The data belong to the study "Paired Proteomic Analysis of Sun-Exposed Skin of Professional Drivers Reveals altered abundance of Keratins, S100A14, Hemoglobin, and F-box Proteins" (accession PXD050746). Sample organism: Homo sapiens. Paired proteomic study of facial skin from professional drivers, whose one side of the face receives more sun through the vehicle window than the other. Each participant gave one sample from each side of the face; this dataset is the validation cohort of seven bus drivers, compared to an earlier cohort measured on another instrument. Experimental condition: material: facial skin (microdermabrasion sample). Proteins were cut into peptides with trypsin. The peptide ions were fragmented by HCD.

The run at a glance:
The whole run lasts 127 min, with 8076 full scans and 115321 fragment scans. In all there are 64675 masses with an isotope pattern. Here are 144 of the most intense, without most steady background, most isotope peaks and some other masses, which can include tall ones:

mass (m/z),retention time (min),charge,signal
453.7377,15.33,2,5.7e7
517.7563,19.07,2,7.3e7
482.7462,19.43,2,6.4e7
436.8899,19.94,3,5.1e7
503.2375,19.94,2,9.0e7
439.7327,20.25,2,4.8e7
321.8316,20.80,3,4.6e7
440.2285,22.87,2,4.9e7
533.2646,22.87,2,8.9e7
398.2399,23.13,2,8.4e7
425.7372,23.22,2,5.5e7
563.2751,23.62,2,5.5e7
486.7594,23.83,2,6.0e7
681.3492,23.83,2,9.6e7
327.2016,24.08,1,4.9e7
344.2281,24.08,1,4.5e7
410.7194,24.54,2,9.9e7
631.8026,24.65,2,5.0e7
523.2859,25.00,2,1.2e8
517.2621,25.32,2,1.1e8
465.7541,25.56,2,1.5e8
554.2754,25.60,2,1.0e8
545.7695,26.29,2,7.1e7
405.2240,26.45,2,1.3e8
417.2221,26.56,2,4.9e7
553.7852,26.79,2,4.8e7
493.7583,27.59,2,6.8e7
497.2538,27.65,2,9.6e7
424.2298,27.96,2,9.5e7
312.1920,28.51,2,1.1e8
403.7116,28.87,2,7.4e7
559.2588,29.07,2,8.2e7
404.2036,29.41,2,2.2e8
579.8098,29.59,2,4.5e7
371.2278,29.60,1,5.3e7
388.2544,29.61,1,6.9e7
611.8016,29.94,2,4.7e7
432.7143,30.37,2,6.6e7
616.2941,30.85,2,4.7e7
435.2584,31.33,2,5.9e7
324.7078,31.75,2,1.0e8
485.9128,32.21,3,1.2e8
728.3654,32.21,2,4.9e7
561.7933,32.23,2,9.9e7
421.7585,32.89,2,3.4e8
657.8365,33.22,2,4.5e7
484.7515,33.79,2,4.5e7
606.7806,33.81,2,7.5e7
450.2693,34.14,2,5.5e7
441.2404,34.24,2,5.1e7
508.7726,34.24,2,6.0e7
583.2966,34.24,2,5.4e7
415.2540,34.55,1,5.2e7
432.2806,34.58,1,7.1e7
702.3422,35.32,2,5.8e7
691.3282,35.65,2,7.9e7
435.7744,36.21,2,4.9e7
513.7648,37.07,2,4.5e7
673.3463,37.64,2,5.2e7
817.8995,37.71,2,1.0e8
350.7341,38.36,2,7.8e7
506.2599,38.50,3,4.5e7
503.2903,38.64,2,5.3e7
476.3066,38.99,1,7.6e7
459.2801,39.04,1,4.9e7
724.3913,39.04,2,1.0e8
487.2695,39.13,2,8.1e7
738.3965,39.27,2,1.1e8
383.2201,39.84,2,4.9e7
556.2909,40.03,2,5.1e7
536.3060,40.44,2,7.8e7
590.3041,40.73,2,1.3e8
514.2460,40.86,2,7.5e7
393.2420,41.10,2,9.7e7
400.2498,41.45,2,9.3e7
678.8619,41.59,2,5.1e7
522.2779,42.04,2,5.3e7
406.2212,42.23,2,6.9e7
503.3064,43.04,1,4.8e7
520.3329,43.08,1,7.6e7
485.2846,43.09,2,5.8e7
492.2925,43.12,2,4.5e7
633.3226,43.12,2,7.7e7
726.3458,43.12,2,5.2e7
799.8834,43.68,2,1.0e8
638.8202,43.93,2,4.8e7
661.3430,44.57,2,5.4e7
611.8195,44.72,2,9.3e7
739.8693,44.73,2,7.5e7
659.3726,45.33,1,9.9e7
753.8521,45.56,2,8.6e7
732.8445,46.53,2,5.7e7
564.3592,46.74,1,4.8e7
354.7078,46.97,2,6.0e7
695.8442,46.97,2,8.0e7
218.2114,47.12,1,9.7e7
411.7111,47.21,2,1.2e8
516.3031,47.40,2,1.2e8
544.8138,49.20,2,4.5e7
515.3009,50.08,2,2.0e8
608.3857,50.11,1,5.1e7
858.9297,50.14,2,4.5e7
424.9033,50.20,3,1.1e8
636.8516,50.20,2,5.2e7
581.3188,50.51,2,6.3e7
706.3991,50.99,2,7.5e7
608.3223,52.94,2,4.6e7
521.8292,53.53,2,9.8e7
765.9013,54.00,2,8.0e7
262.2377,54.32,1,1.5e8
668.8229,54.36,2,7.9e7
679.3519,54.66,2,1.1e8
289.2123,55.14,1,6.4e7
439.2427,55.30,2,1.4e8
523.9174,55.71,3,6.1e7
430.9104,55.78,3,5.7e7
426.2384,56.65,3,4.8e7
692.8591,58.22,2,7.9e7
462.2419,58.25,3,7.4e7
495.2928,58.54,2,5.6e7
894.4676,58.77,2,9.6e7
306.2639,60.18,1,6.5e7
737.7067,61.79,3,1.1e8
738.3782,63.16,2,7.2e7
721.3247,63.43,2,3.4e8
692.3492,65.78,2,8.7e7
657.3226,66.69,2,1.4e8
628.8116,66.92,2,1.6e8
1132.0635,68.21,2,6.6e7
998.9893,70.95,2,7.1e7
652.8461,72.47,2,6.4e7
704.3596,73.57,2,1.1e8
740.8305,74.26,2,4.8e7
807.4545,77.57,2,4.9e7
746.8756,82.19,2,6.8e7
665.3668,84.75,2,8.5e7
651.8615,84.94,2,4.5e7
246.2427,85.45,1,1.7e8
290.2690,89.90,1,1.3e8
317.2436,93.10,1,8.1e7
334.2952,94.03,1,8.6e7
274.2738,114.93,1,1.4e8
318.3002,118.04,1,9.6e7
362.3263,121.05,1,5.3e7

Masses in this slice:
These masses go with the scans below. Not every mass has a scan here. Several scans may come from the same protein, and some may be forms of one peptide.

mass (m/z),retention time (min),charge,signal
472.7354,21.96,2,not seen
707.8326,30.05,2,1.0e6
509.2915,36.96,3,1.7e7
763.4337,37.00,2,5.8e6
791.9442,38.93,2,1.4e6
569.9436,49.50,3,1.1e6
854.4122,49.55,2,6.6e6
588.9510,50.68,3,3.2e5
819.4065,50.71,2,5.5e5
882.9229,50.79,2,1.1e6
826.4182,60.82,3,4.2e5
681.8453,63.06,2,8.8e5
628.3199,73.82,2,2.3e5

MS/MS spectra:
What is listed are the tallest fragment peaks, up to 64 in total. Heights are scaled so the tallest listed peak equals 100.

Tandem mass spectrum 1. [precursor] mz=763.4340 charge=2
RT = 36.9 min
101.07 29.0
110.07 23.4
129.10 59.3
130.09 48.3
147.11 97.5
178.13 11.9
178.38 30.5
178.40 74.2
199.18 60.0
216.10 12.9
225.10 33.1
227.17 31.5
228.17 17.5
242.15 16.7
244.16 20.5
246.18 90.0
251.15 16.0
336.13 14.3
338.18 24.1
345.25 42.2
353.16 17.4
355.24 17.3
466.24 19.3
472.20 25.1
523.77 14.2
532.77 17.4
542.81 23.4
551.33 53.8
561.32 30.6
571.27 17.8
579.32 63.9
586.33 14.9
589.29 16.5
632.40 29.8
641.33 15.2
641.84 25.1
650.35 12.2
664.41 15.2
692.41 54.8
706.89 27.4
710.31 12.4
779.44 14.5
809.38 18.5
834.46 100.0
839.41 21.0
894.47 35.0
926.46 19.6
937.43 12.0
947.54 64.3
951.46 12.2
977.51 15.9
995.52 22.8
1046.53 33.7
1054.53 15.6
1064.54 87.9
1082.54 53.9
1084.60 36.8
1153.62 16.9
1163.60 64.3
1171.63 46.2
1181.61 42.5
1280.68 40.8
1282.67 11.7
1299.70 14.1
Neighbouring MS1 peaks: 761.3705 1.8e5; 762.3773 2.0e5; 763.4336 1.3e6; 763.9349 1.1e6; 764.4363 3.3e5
Ions assigned:
| m/z | ion |
|---|---|
| 101.07 | imm Q |
| 110.07 | imm H |
| 129.10 | y1-18 |
| 130.09 | y1-17 |
| 147.11 | y1 |
| 199.18 | a2 |
| 216.10 | internal QS |
| 225.10 | internal SH |
| 227.17 | b2 |
| 228.17 | y2-18 |
| 242.15 | internal LQ |
| 246.18 | y2 |
| 251.15 | internal HI |
| 338.18 | internal SHI |
| 345.25 | y3 |
| 353.16 | internal QSH |
| 355.24 | b3 |
| 466.24 | internal LQSH |
| 532.77 | b10-18^2 |
| 542.81 | y10^2 |
| 551.33 | a5 |
| 561.32 | b5-18 |
| 579.32 | b5 |
| 586.33 | y11^2 |
| 632.40 | y6 |
| 641.84 | y12-17^2 |
| 650.35 | y12^2 |
| 692.41 | b6 |
| 706.89 | y13^2 |
| 779.44 | b7 |
| 834.46 | y8 |
| 894.47 | b8 |
| 947.54 | y9 |
| 977.51 | b9-18 |
| 995.52 | b9 |
| 1064.54 | b10-18 |
| 1082.54 | b10 |
| 1084.60 | y10 |
| 1153.62 | y11-18 |
| 1163.60 | b11-18 |
| 1171.63 | y11 |
| 1181.61 | b11 |
| 1280.68 | b12 |
| 1282.67 | y12-17 |
| 1299.70 | y12 |
Ranked matches:
#1 ILQSHISDTSVVVK	almost certain
From: Keratin, type II cuticular Hb1 (KRT81, Q14533) (or a close relative)

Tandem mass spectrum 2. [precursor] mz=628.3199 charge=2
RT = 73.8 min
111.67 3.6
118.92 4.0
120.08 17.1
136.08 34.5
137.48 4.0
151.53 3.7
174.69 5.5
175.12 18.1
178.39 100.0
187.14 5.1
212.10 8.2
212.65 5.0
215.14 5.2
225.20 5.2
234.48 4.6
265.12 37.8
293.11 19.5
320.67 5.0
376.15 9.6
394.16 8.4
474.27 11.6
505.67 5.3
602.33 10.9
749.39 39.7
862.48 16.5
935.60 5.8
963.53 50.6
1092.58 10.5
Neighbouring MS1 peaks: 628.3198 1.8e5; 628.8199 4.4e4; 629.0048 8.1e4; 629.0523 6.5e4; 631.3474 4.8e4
Ions assigned:
| m/z | ion |
|---|---|
| 120.08 | imm F |
| 136.08 | imm Y |
| 175.12 | y1 |
| 187.14 | internal TL-28 |
| 215.14 | internal TL |
| 265.12 | a2 |
| 293.11 | b2 |
| 376.15 | b3-18 |
| 394.16 | b3 |
| 474.27 | y4 |
| 602.33 | y5 |
| 749.39 | y6 |
| 862.48 | y7 |
| 963.53 | y8 |
Ranked matches:
#1 YETLFQALDR	almost certain
From: Mitochondrial adenyl nucleotide antiporter SLC25A24 (SLC25A24, Q6NUK1)

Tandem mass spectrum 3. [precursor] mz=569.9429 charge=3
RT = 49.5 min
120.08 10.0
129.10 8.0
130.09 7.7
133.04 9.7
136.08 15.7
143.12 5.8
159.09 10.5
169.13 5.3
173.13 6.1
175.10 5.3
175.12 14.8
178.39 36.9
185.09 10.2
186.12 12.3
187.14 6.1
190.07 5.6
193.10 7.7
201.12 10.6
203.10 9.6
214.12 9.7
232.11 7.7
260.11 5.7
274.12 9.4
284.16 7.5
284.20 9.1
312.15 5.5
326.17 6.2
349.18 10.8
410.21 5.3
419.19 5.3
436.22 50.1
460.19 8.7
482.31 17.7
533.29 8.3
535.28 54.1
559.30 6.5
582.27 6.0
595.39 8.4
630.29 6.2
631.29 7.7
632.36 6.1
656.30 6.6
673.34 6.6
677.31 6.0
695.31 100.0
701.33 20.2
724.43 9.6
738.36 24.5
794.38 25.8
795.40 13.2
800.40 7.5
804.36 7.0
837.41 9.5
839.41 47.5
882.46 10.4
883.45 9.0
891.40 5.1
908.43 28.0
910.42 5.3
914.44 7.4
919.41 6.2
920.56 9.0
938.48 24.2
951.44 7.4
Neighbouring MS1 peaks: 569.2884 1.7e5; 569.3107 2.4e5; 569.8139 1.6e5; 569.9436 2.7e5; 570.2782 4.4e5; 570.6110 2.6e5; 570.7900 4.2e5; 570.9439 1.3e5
Ions assigned:
| m/z | ion |
|---|---|
| 133.04 | imm C(cam) |
| 175.12 | y1 |
| 186.12 | internal VN-28 |
| 214.12 | internal VN |
| 232.11 | internal VC[+57.0215]-28 |
| 260.11 | internal VC[+57.0215] |
| 274.12 | b2 |
| 349.18 | y3 |
| 419.19 | y4-17 |
| 436.22 | y4 |
| 460.19 | b4 |
| 535.28 | y5 |
| 630.29 | b6 |
| 673.34 | a7 |
| 677.31 | y6-18 |
| 695.31 | y6 |
| 701.33 | b7 |
| 794.38 | y7 |
| 800.40 | b8 |
| 891.40 | y8-17 |
| 908.43 | y8 |
| 914.44 | b9 |
Ranked matches:
#1 LC[+57.0215]EGIGAVNVC[+57.0215]VSSSR	almost certain
From: Keratin, type II cuticular Hb1 (KRT81, Q14533) (or a close relative)

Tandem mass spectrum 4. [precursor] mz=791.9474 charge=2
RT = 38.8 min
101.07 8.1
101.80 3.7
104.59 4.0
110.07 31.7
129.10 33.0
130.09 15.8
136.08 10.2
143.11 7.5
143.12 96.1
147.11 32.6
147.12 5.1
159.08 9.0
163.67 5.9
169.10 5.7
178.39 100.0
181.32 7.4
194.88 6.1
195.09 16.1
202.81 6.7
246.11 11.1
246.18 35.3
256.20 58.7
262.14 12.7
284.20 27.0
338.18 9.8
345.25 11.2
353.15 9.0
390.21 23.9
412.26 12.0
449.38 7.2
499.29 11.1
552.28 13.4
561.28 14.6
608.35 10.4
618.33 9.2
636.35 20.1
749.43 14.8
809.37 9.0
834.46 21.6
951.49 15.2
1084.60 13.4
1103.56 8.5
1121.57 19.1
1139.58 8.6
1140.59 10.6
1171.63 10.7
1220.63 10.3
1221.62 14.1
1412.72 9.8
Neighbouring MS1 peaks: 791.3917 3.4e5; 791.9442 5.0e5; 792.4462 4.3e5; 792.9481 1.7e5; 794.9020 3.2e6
Compared with scan 1, this peptide measures about 57.03 Da heavier. Shared peaks include scan 1's y1, y2, y3, y8, y10 and y11. Shifted by that mass: that scan's b2 to 284.20, b3 to 412.26, b5 to 636.35, b6 to 749.43, b8 to 951.49.
Ions assigned:
| m/z | ion |
|---|---|
| 101.07 | imm Q |
| 110.07 | imm H |
| 129.10 | y1-18 |
| 130.09 | y1-17 |
| 143.12 | a1 |
| 147.11 | y1 |
| 246.18 | y2 |
| 256.20 | a2 |
| 284.20 | b2 |
| 338.18 | internal SHI |
| 345.25 | y3 |
| 412.26 | b3 |
| 499.29 | b4 |
| 561.28 | b10-18^2 |
| 608.35 | a5 |
| 618.33 | b5-18 |
| 636.35 | b5 |
| 749.43 | b6 |
| 834.46 | y8 |
| 951.49 | b8 |
| 1084.60 | y10 |
| 1121.57 | b10-18 |
| 1139.58 | b10 |
| 1140.59 | b10 13C |
| 1171.63 | y11 |
| 1220.63 | b11-18 |
| 1221.62 | b11-17 |
Ranked matches:
#1 [+57.0215]-ILQSHISDTSVVVK	more likely than not
From: Keratin, type II cuticular Hb1 (KRT81, Q14533) (or a close relative), if the peptide is right

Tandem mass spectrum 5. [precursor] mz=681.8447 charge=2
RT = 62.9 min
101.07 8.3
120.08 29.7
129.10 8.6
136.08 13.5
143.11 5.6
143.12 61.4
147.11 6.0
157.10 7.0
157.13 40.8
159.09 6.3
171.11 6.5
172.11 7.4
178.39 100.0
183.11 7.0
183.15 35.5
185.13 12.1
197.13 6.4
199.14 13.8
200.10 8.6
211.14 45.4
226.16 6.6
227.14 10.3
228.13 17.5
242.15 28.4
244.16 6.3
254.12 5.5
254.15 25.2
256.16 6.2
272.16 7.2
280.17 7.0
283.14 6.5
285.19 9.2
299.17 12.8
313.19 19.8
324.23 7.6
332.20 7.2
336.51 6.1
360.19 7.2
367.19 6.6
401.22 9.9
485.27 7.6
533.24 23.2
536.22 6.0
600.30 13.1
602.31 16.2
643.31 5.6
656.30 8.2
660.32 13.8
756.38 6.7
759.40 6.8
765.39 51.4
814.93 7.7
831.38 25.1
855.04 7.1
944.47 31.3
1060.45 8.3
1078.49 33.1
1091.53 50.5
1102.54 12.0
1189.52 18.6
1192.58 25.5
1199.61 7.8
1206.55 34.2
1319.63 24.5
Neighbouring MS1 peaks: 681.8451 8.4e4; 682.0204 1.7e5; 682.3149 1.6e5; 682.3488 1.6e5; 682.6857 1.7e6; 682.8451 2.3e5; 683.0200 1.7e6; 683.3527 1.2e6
Ions assigned:
| m/z | ion |
|---|---|
| 120.08 | imm F |
| 143.12 | a1 |
| 171.11 | b1 |
| 244.16 | a2 |
| 254.15 | b2-18 |
| 272.16 | b2 |
| 401.22 | b3-18 |
| 602.31 | y5 |
| 831.38 | y7 |
| 944.47 | y8 |
| 1091.53 | b9 |
| 1192.58 | y10 |
Ranked matches:
#1 [+57.0215]-LTFINDLC[+57.0215]GPR	highly likely
From: Extracellular matrix protein 1 (ECM1, Q16610)

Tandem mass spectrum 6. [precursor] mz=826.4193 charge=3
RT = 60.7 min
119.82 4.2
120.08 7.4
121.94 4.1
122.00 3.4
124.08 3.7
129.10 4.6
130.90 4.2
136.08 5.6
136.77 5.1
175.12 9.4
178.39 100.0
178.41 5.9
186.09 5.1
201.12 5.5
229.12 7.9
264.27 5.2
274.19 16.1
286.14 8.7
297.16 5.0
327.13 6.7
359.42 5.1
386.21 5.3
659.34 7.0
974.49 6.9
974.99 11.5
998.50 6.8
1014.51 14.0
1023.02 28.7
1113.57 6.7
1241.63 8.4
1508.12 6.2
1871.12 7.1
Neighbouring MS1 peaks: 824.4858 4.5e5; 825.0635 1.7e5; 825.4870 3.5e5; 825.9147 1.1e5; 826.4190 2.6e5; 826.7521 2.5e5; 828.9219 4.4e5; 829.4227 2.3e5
Ions assigned:
| m/z | ion |
|---|---|
| 120.08 | imm F |
| 175.12 | y1 |
| 201.12 | a2 |
| 229.12 | b2 |
| 286.14 | b3 |
| 327.13 | internal PDN |
| 386.21 | y3 |
| 974.49 | y17^2 |
| 974.99 | y17^2 13C |
| 1014.51 | y8 |
| 1023.02 | y18^2 |
| 1241.63 | y10 |
Ranked matches:
#1 LDGFPPGRPSPDNLNQIC[+57.0215]LPNR	highly likely
From: Extracellular matrix protein 1 (ECM1, Q16610)

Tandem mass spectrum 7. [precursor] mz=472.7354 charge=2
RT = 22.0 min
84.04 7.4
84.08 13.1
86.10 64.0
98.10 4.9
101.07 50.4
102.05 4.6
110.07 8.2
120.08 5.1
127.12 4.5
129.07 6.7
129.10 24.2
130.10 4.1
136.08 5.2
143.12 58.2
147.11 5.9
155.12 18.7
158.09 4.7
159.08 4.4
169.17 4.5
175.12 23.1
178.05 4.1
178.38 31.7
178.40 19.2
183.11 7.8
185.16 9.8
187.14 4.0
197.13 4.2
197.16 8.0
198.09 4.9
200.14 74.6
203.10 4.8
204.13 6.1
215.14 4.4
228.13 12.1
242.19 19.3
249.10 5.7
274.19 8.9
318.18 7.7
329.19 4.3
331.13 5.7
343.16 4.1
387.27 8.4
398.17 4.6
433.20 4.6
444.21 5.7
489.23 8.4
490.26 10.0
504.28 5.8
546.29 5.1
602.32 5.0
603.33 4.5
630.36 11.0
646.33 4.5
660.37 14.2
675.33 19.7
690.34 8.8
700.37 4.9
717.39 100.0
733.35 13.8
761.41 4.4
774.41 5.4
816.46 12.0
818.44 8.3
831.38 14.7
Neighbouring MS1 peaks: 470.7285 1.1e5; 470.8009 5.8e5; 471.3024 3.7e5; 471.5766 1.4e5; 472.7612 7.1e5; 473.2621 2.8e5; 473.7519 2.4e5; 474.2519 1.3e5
Ions assigned:
| m/z | ion |
|---|---|
| 86.10 | imm L/I |
| 158.09 | y1-17 |
| 175.12 | y1 |
| 200.14 | a2 |
| 228.13 | b2 |
| 329.19 | y3 |
| 343.16 | b3 |
| 489.23 | y4 |
| 602.32 | y5 |
| 831.38 | y7 |
Ranked matches:
#1 INDLC[+57.0215]GPR	highly likely
From: Extracellular matrix protein 1 (ECM1, Q16610)

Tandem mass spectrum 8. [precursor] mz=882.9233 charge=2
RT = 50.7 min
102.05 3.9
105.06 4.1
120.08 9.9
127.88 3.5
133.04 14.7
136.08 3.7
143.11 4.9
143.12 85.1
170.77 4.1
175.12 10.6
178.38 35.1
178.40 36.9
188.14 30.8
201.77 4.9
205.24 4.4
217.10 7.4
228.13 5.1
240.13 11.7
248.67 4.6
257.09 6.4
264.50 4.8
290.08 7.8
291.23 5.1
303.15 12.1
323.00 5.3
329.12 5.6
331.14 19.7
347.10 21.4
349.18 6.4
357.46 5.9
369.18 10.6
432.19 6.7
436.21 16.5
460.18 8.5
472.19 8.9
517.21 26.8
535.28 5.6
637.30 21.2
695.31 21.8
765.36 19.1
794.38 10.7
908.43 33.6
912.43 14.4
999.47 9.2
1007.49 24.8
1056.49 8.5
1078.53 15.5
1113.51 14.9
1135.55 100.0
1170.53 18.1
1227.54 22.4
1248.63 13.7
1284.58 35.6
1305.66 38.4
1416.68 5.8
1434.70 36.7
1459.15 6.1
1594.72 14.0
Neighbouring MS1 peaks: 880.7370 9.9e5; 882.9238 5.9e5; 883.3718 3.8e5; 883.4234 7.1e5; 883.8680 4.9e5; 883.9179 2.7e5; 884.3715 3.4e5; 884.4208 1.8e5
Relative to scan 3, this peptide measures about 57.03 Da heavier. Recurring here: scan 3's y1, y3, y4, y5, y6, y7 and y8. Moved by the same mass: that scan's b2 to 331.14, b4 to 517.21.
Ions assigned:
| m/z | ion |
|---|---|
| 102.05 | imm E |
| 133.04 | imm C(cam) |
| 143.12 | a1 |
| 175.12 | y1 |
| 290.08 | internal C[+57.0215]E |
| 303.15 | a2 |
| 331.14 | b2 |
| 347.10 | internal C[+57.0215]EG |
| 349.18 | y3 |
| 432.19 | a3 |
| 436.21 | y4 |
| 460.18 | b3 |
| 517.21 | b4 |
| 535.28 | y5 |
| 695.31 | y6 |
| 794.38 | y7 |
| 908.43 | y8 |
| 1007.49 | y9 |
| 1078.53 | y10 |
| 1135.55 | y11 |
| 1248.63 | y12 |
| 1305.66 | y13 |
| 1434.70 | y14 |
| 1594.72 | y15 |
Ranked matches:
#1 [+57.0215]-LC[+57.0215]EGIGAVNVC[+57.0215]VSSSR	highly likely
From: Keratin, type II cuticular Hb1 (KRT81, Q14533) (or a close relative)

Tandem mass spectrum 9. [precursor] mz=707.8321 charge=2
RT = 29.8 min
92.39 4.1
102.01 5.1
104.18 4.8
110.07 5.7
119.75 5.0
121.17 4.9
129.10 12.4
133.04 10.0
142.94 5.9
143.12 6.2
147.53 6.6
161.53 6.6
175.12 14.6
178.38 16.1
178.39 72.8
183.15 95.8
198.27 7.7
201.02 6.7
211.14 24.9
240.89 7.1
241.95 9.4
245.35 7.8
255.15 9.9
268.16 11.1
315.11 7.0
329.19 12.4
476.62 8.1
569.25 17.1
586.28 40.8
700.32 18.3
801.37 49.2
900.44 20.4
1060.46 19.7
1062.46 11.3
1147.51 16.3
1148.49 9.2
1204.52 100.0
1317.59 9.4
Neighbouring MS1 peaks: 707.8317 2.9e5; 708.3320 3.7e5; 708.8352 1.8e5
Ions assigned:
| m/z | ion |
|---|---|
| 133.04 | imm C(cam) |
| 175.12 | y1 |
| 183.15 | a2 |
| 211.14 | b2 |
| 255.15 | y2-17 |
| 268.16 | b3 |
| 315.11 | internal PC[+57.0215]G |
| 329.19 | y3 |
| 569.25 | y5-17 |
| 586.28 | y5 |
| 700.32 | y6 |
| 801.37 | y7 |
| 900.44 | y8 |
| 1060.46 | y9 |
| 1147.51 | y10 |
| 1204.52 | y11 |
| 1317.59 | y12 |
Ranked matches:
#1 PIGSC[+57.0215]VTNPC[+57.0215]GPR	almost certain
From: Keratin, type I cuticular Ha3-II (KRT33B, Q14525) (or a close relative)

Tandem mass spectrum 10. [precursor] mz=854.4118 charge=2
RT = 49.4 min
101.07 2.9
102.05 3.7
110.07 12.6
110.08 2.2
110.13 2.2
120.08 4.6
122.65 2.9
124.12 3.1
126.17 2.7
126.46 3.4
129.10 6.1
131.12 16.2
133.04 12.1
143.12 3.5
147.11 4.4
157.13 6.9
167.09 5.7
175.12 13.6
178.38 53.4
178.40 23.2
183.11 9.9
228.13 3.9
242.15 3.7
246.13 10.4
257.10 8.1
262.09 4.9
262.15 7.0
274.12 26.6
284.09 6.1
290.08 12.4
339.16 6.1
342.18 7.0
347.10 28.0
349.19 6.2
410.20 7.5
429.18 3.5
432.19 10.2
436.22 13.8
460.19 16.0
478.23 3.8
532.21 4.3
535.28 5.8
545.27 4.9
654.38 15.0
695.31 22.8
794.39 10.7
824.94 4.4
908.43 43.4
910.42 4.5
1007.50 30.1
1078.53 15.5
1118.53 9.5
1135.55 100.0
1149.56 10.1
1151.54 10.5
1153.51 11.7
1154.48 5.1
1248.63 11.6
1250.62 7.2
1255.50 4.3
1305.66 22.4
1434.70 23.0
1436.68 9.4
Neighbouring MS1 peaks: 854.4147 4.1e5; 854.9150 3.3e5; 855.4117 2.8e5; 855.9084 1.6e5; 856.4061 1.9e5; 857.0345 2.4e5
Same neutral mass as scan 3, in a different charge state and at about the same time. Recurring here: that scan's b4, y1, y3, y4, y5, y6, y7 and y8.
Ions assigned:
| m/z | ion |
|---|---|
| 102.05 | imm E |
| 133.04 | imm C(cam) |
| 175.12 | y1 |
| 228.13 | internal GIG |
| 246.13 | a2 |
| 262.09 | internal C[+57.0215]E-28 |
| 262.15 | y2 |
| 274.12 | b2 |
| 290.08 | internal C[+57.0215]E |
| 342.18 | internal GAVN |
| 347.10 | internal C[+57.0215]EG |
| 349.19 | y3 |
| 432.19 | a4 |
| 436.22 | y4 |
| 460.19 | b4 |
| 535.28 | y5 |
| 695.31 | y6 |
| 794.39 | y7 |
| 908.43 | y8 |
| 1007.50 | y9 |
| 1078.53 | y10 |
| 1118.53 | y11-17 |
| 1135.55 | y11 |
| 1248.63 | y12 |
| 1305.66 | y13 |
| 1434.70 | y14 |
Ranked matches:
#1 LC[+57.0215]EGIGAVNVC[+57.0215]VSSSR	almost certain
From: Keratin, type II cuticular Hb1 (KRT81, Q14533) (or a close relative)

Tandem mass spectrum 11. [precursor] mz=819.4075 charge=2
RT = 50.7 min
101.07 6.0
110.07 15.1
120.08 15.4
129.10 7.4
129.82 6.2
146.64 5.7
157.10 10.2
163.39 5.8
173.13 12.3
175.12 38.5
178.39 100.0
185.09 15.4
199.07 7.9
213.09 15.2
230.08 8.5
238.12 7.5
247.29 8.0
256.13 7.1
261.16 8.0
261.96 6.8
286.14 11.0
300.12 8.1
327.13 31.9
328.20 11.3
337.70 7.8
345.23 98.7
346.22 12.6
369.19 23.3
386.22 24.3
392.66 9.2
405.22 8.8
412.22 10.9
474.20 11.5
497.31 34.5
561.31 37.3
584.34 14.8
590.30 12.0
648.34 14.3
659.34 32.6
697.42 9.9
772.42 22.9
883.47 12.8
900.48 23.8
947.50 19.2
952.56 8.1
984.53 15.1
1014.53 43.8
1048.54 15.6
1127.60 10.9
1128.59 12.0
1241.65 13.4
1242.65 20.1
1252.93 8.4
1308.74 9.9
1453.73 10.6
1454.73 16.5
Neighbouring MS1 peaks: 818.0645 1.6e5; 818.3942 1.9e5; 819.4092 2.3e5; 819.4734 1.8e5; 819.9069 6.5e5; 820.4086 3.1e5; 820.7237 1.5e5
Compared with scan 6, this peptide measures about 839.44 Da lighter. The peaks in common include that scan's y1, y3, y8 and y10.
Ions assigned:
| m/z | ion |
|---|---|
| 101.07 | imm Q |
| 157.10 | a2 |
| 175.12 | y1 |
| 185.09 | b2 |
| 300.12 | internal SPD |
| 327.13 | internal PDN |
| 369.19 | y3-17 |
| 386.22 | y3 |
| 659.34 | y5 |
| 772.42 | y6 |
| 900.48 | y7 |
| 1014.53 | y8 |
| 1127.60 | y9 |
| 1241.65 | y10 |
| 1242.65 | y10 13C |
| 1453.73 | y12 |
| 1454.73 | y12 13C |
Ranked matches:
#1 PSPDNLNQIC[+57.0215]LPNR	almost certain
From: Extracellular matrix protein 1 (ECM1, Q16610)

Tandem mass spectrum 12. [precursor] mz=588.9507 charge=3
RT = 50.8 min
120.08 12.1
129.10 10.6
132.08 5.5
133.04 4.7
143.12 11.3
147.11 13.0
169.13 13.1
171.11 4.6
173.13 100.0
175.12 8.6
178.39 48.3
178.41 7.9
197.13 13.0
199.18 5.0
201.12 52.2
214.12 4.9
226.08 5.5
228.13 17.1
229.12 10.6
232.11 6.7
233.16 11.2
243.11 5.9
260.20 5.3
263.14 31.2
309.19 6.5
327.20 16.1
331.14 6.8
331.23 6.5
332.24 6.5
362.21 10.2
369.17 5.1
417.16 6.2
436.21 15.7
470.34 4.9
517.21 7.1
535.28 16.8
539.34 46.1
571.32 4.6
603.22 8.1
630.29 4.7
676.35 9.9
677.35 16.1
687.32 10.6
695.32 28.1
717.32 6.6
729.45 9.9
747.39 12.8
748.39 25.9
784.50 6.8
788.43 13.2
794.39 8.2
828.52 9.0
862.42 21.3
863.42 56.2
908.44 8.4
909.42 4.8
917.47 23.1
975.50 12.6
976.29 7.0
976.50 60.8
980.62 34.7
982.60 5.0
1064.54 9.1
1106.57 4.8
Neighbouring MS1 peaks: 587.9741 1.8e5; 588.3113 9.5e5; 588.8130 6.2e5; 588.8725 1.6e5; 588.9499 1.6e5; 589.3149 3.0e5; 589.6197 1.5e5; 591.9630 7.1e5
Ions assigned:
| m/z | ion |
|---|---|
| 133.04 | imm C(cam) |
| 143.12 | a1 |
| 171.11 | b1 |
| 175.12 | y1 |
| 331.14 | b2 |
| 436.21 | y4 |
| 517.21 | b4 |
| 535.28 | y5 |
| 630.29 | b5 |
| 687.32 | b6 |
| 695.32 | y6 |
| 794.39 | y7 |
| 908.44 | y8 |
Ranked matches:
#1 [+57.0215]-LC[+57.0215]EGIGAVNVC[+57.0215]VSSSR	about even
From: Keratin, type II cuticular Hb1 (KRT81, Q14533) (or a close relative), if the peptide is right

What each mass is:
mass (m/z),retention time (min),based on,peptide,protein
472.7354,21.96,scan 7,INDLC[+57.0215]GPR,ECM1
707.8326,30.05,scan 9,PIGSC[+57.0215]VTNPC[+57.0215]GPR,KRT33B (or a close relative)
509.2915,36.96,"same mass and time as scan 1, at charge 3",ILQSHISDTSVVVK,KRT81 (or a close relative)
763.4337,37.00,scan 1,ILQSHISDTSVVVK,KRT81 (or a close relative)
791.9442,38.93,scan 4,[+57.0215]-ILQSHISDTSVVVK (uncertain),"KRT81 (or a close relative), if the peptide is right"
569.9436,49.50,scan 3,LC[+57.0215]EGIGAVNVC[+57.0215]VSSSR,KRT81 (or a close relative)
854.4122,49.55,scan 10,LC[+57.0215]EGIGAVNVC[+57.0215]VSSSR,KRT81 (or a close relative)
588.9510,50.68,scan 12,[+57.0215]-LC[+57.0215]EGIGAVNVC[+57.0215]VSSSR (only a guess),"KRT81 (or a close relative), if the peptide is right"
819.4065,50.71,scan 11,PSPDNLNQIC[+57.0215]LPNR,ECM1
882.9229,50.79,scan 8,[+57.0215]-LC[+57.0215]EGIGAVNVC[+57.0215]VSSSR,KRT81 (or a close relative)
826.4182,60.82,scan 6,LDGFPPGRPSPDNLNQIC[+57.0215]LPNR,ECM1
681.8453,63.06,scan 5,[+57.0215]-LTFINDLC[+57.0215]GPR,ECM1
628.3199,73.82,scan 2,YETLFQALDR,SLC25A24

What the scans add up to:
- Scans 1, 3, 8 and 10: 2 peptides of Keratin, type II cuticular Hb1 (KRT81, Q14533). These scans cover residues 249-262 and 417-432 of its 505 residues. 1 of the peptides could also come from a close relative. Scans 4 and 12 may belong here too.
- Scans 5, 6, 7 and 11: 4 peptides of Extracellular matrix protein 1 (ECM1, Q16610). These scans cover residues 164-185 and 466-476 of its 540 residues.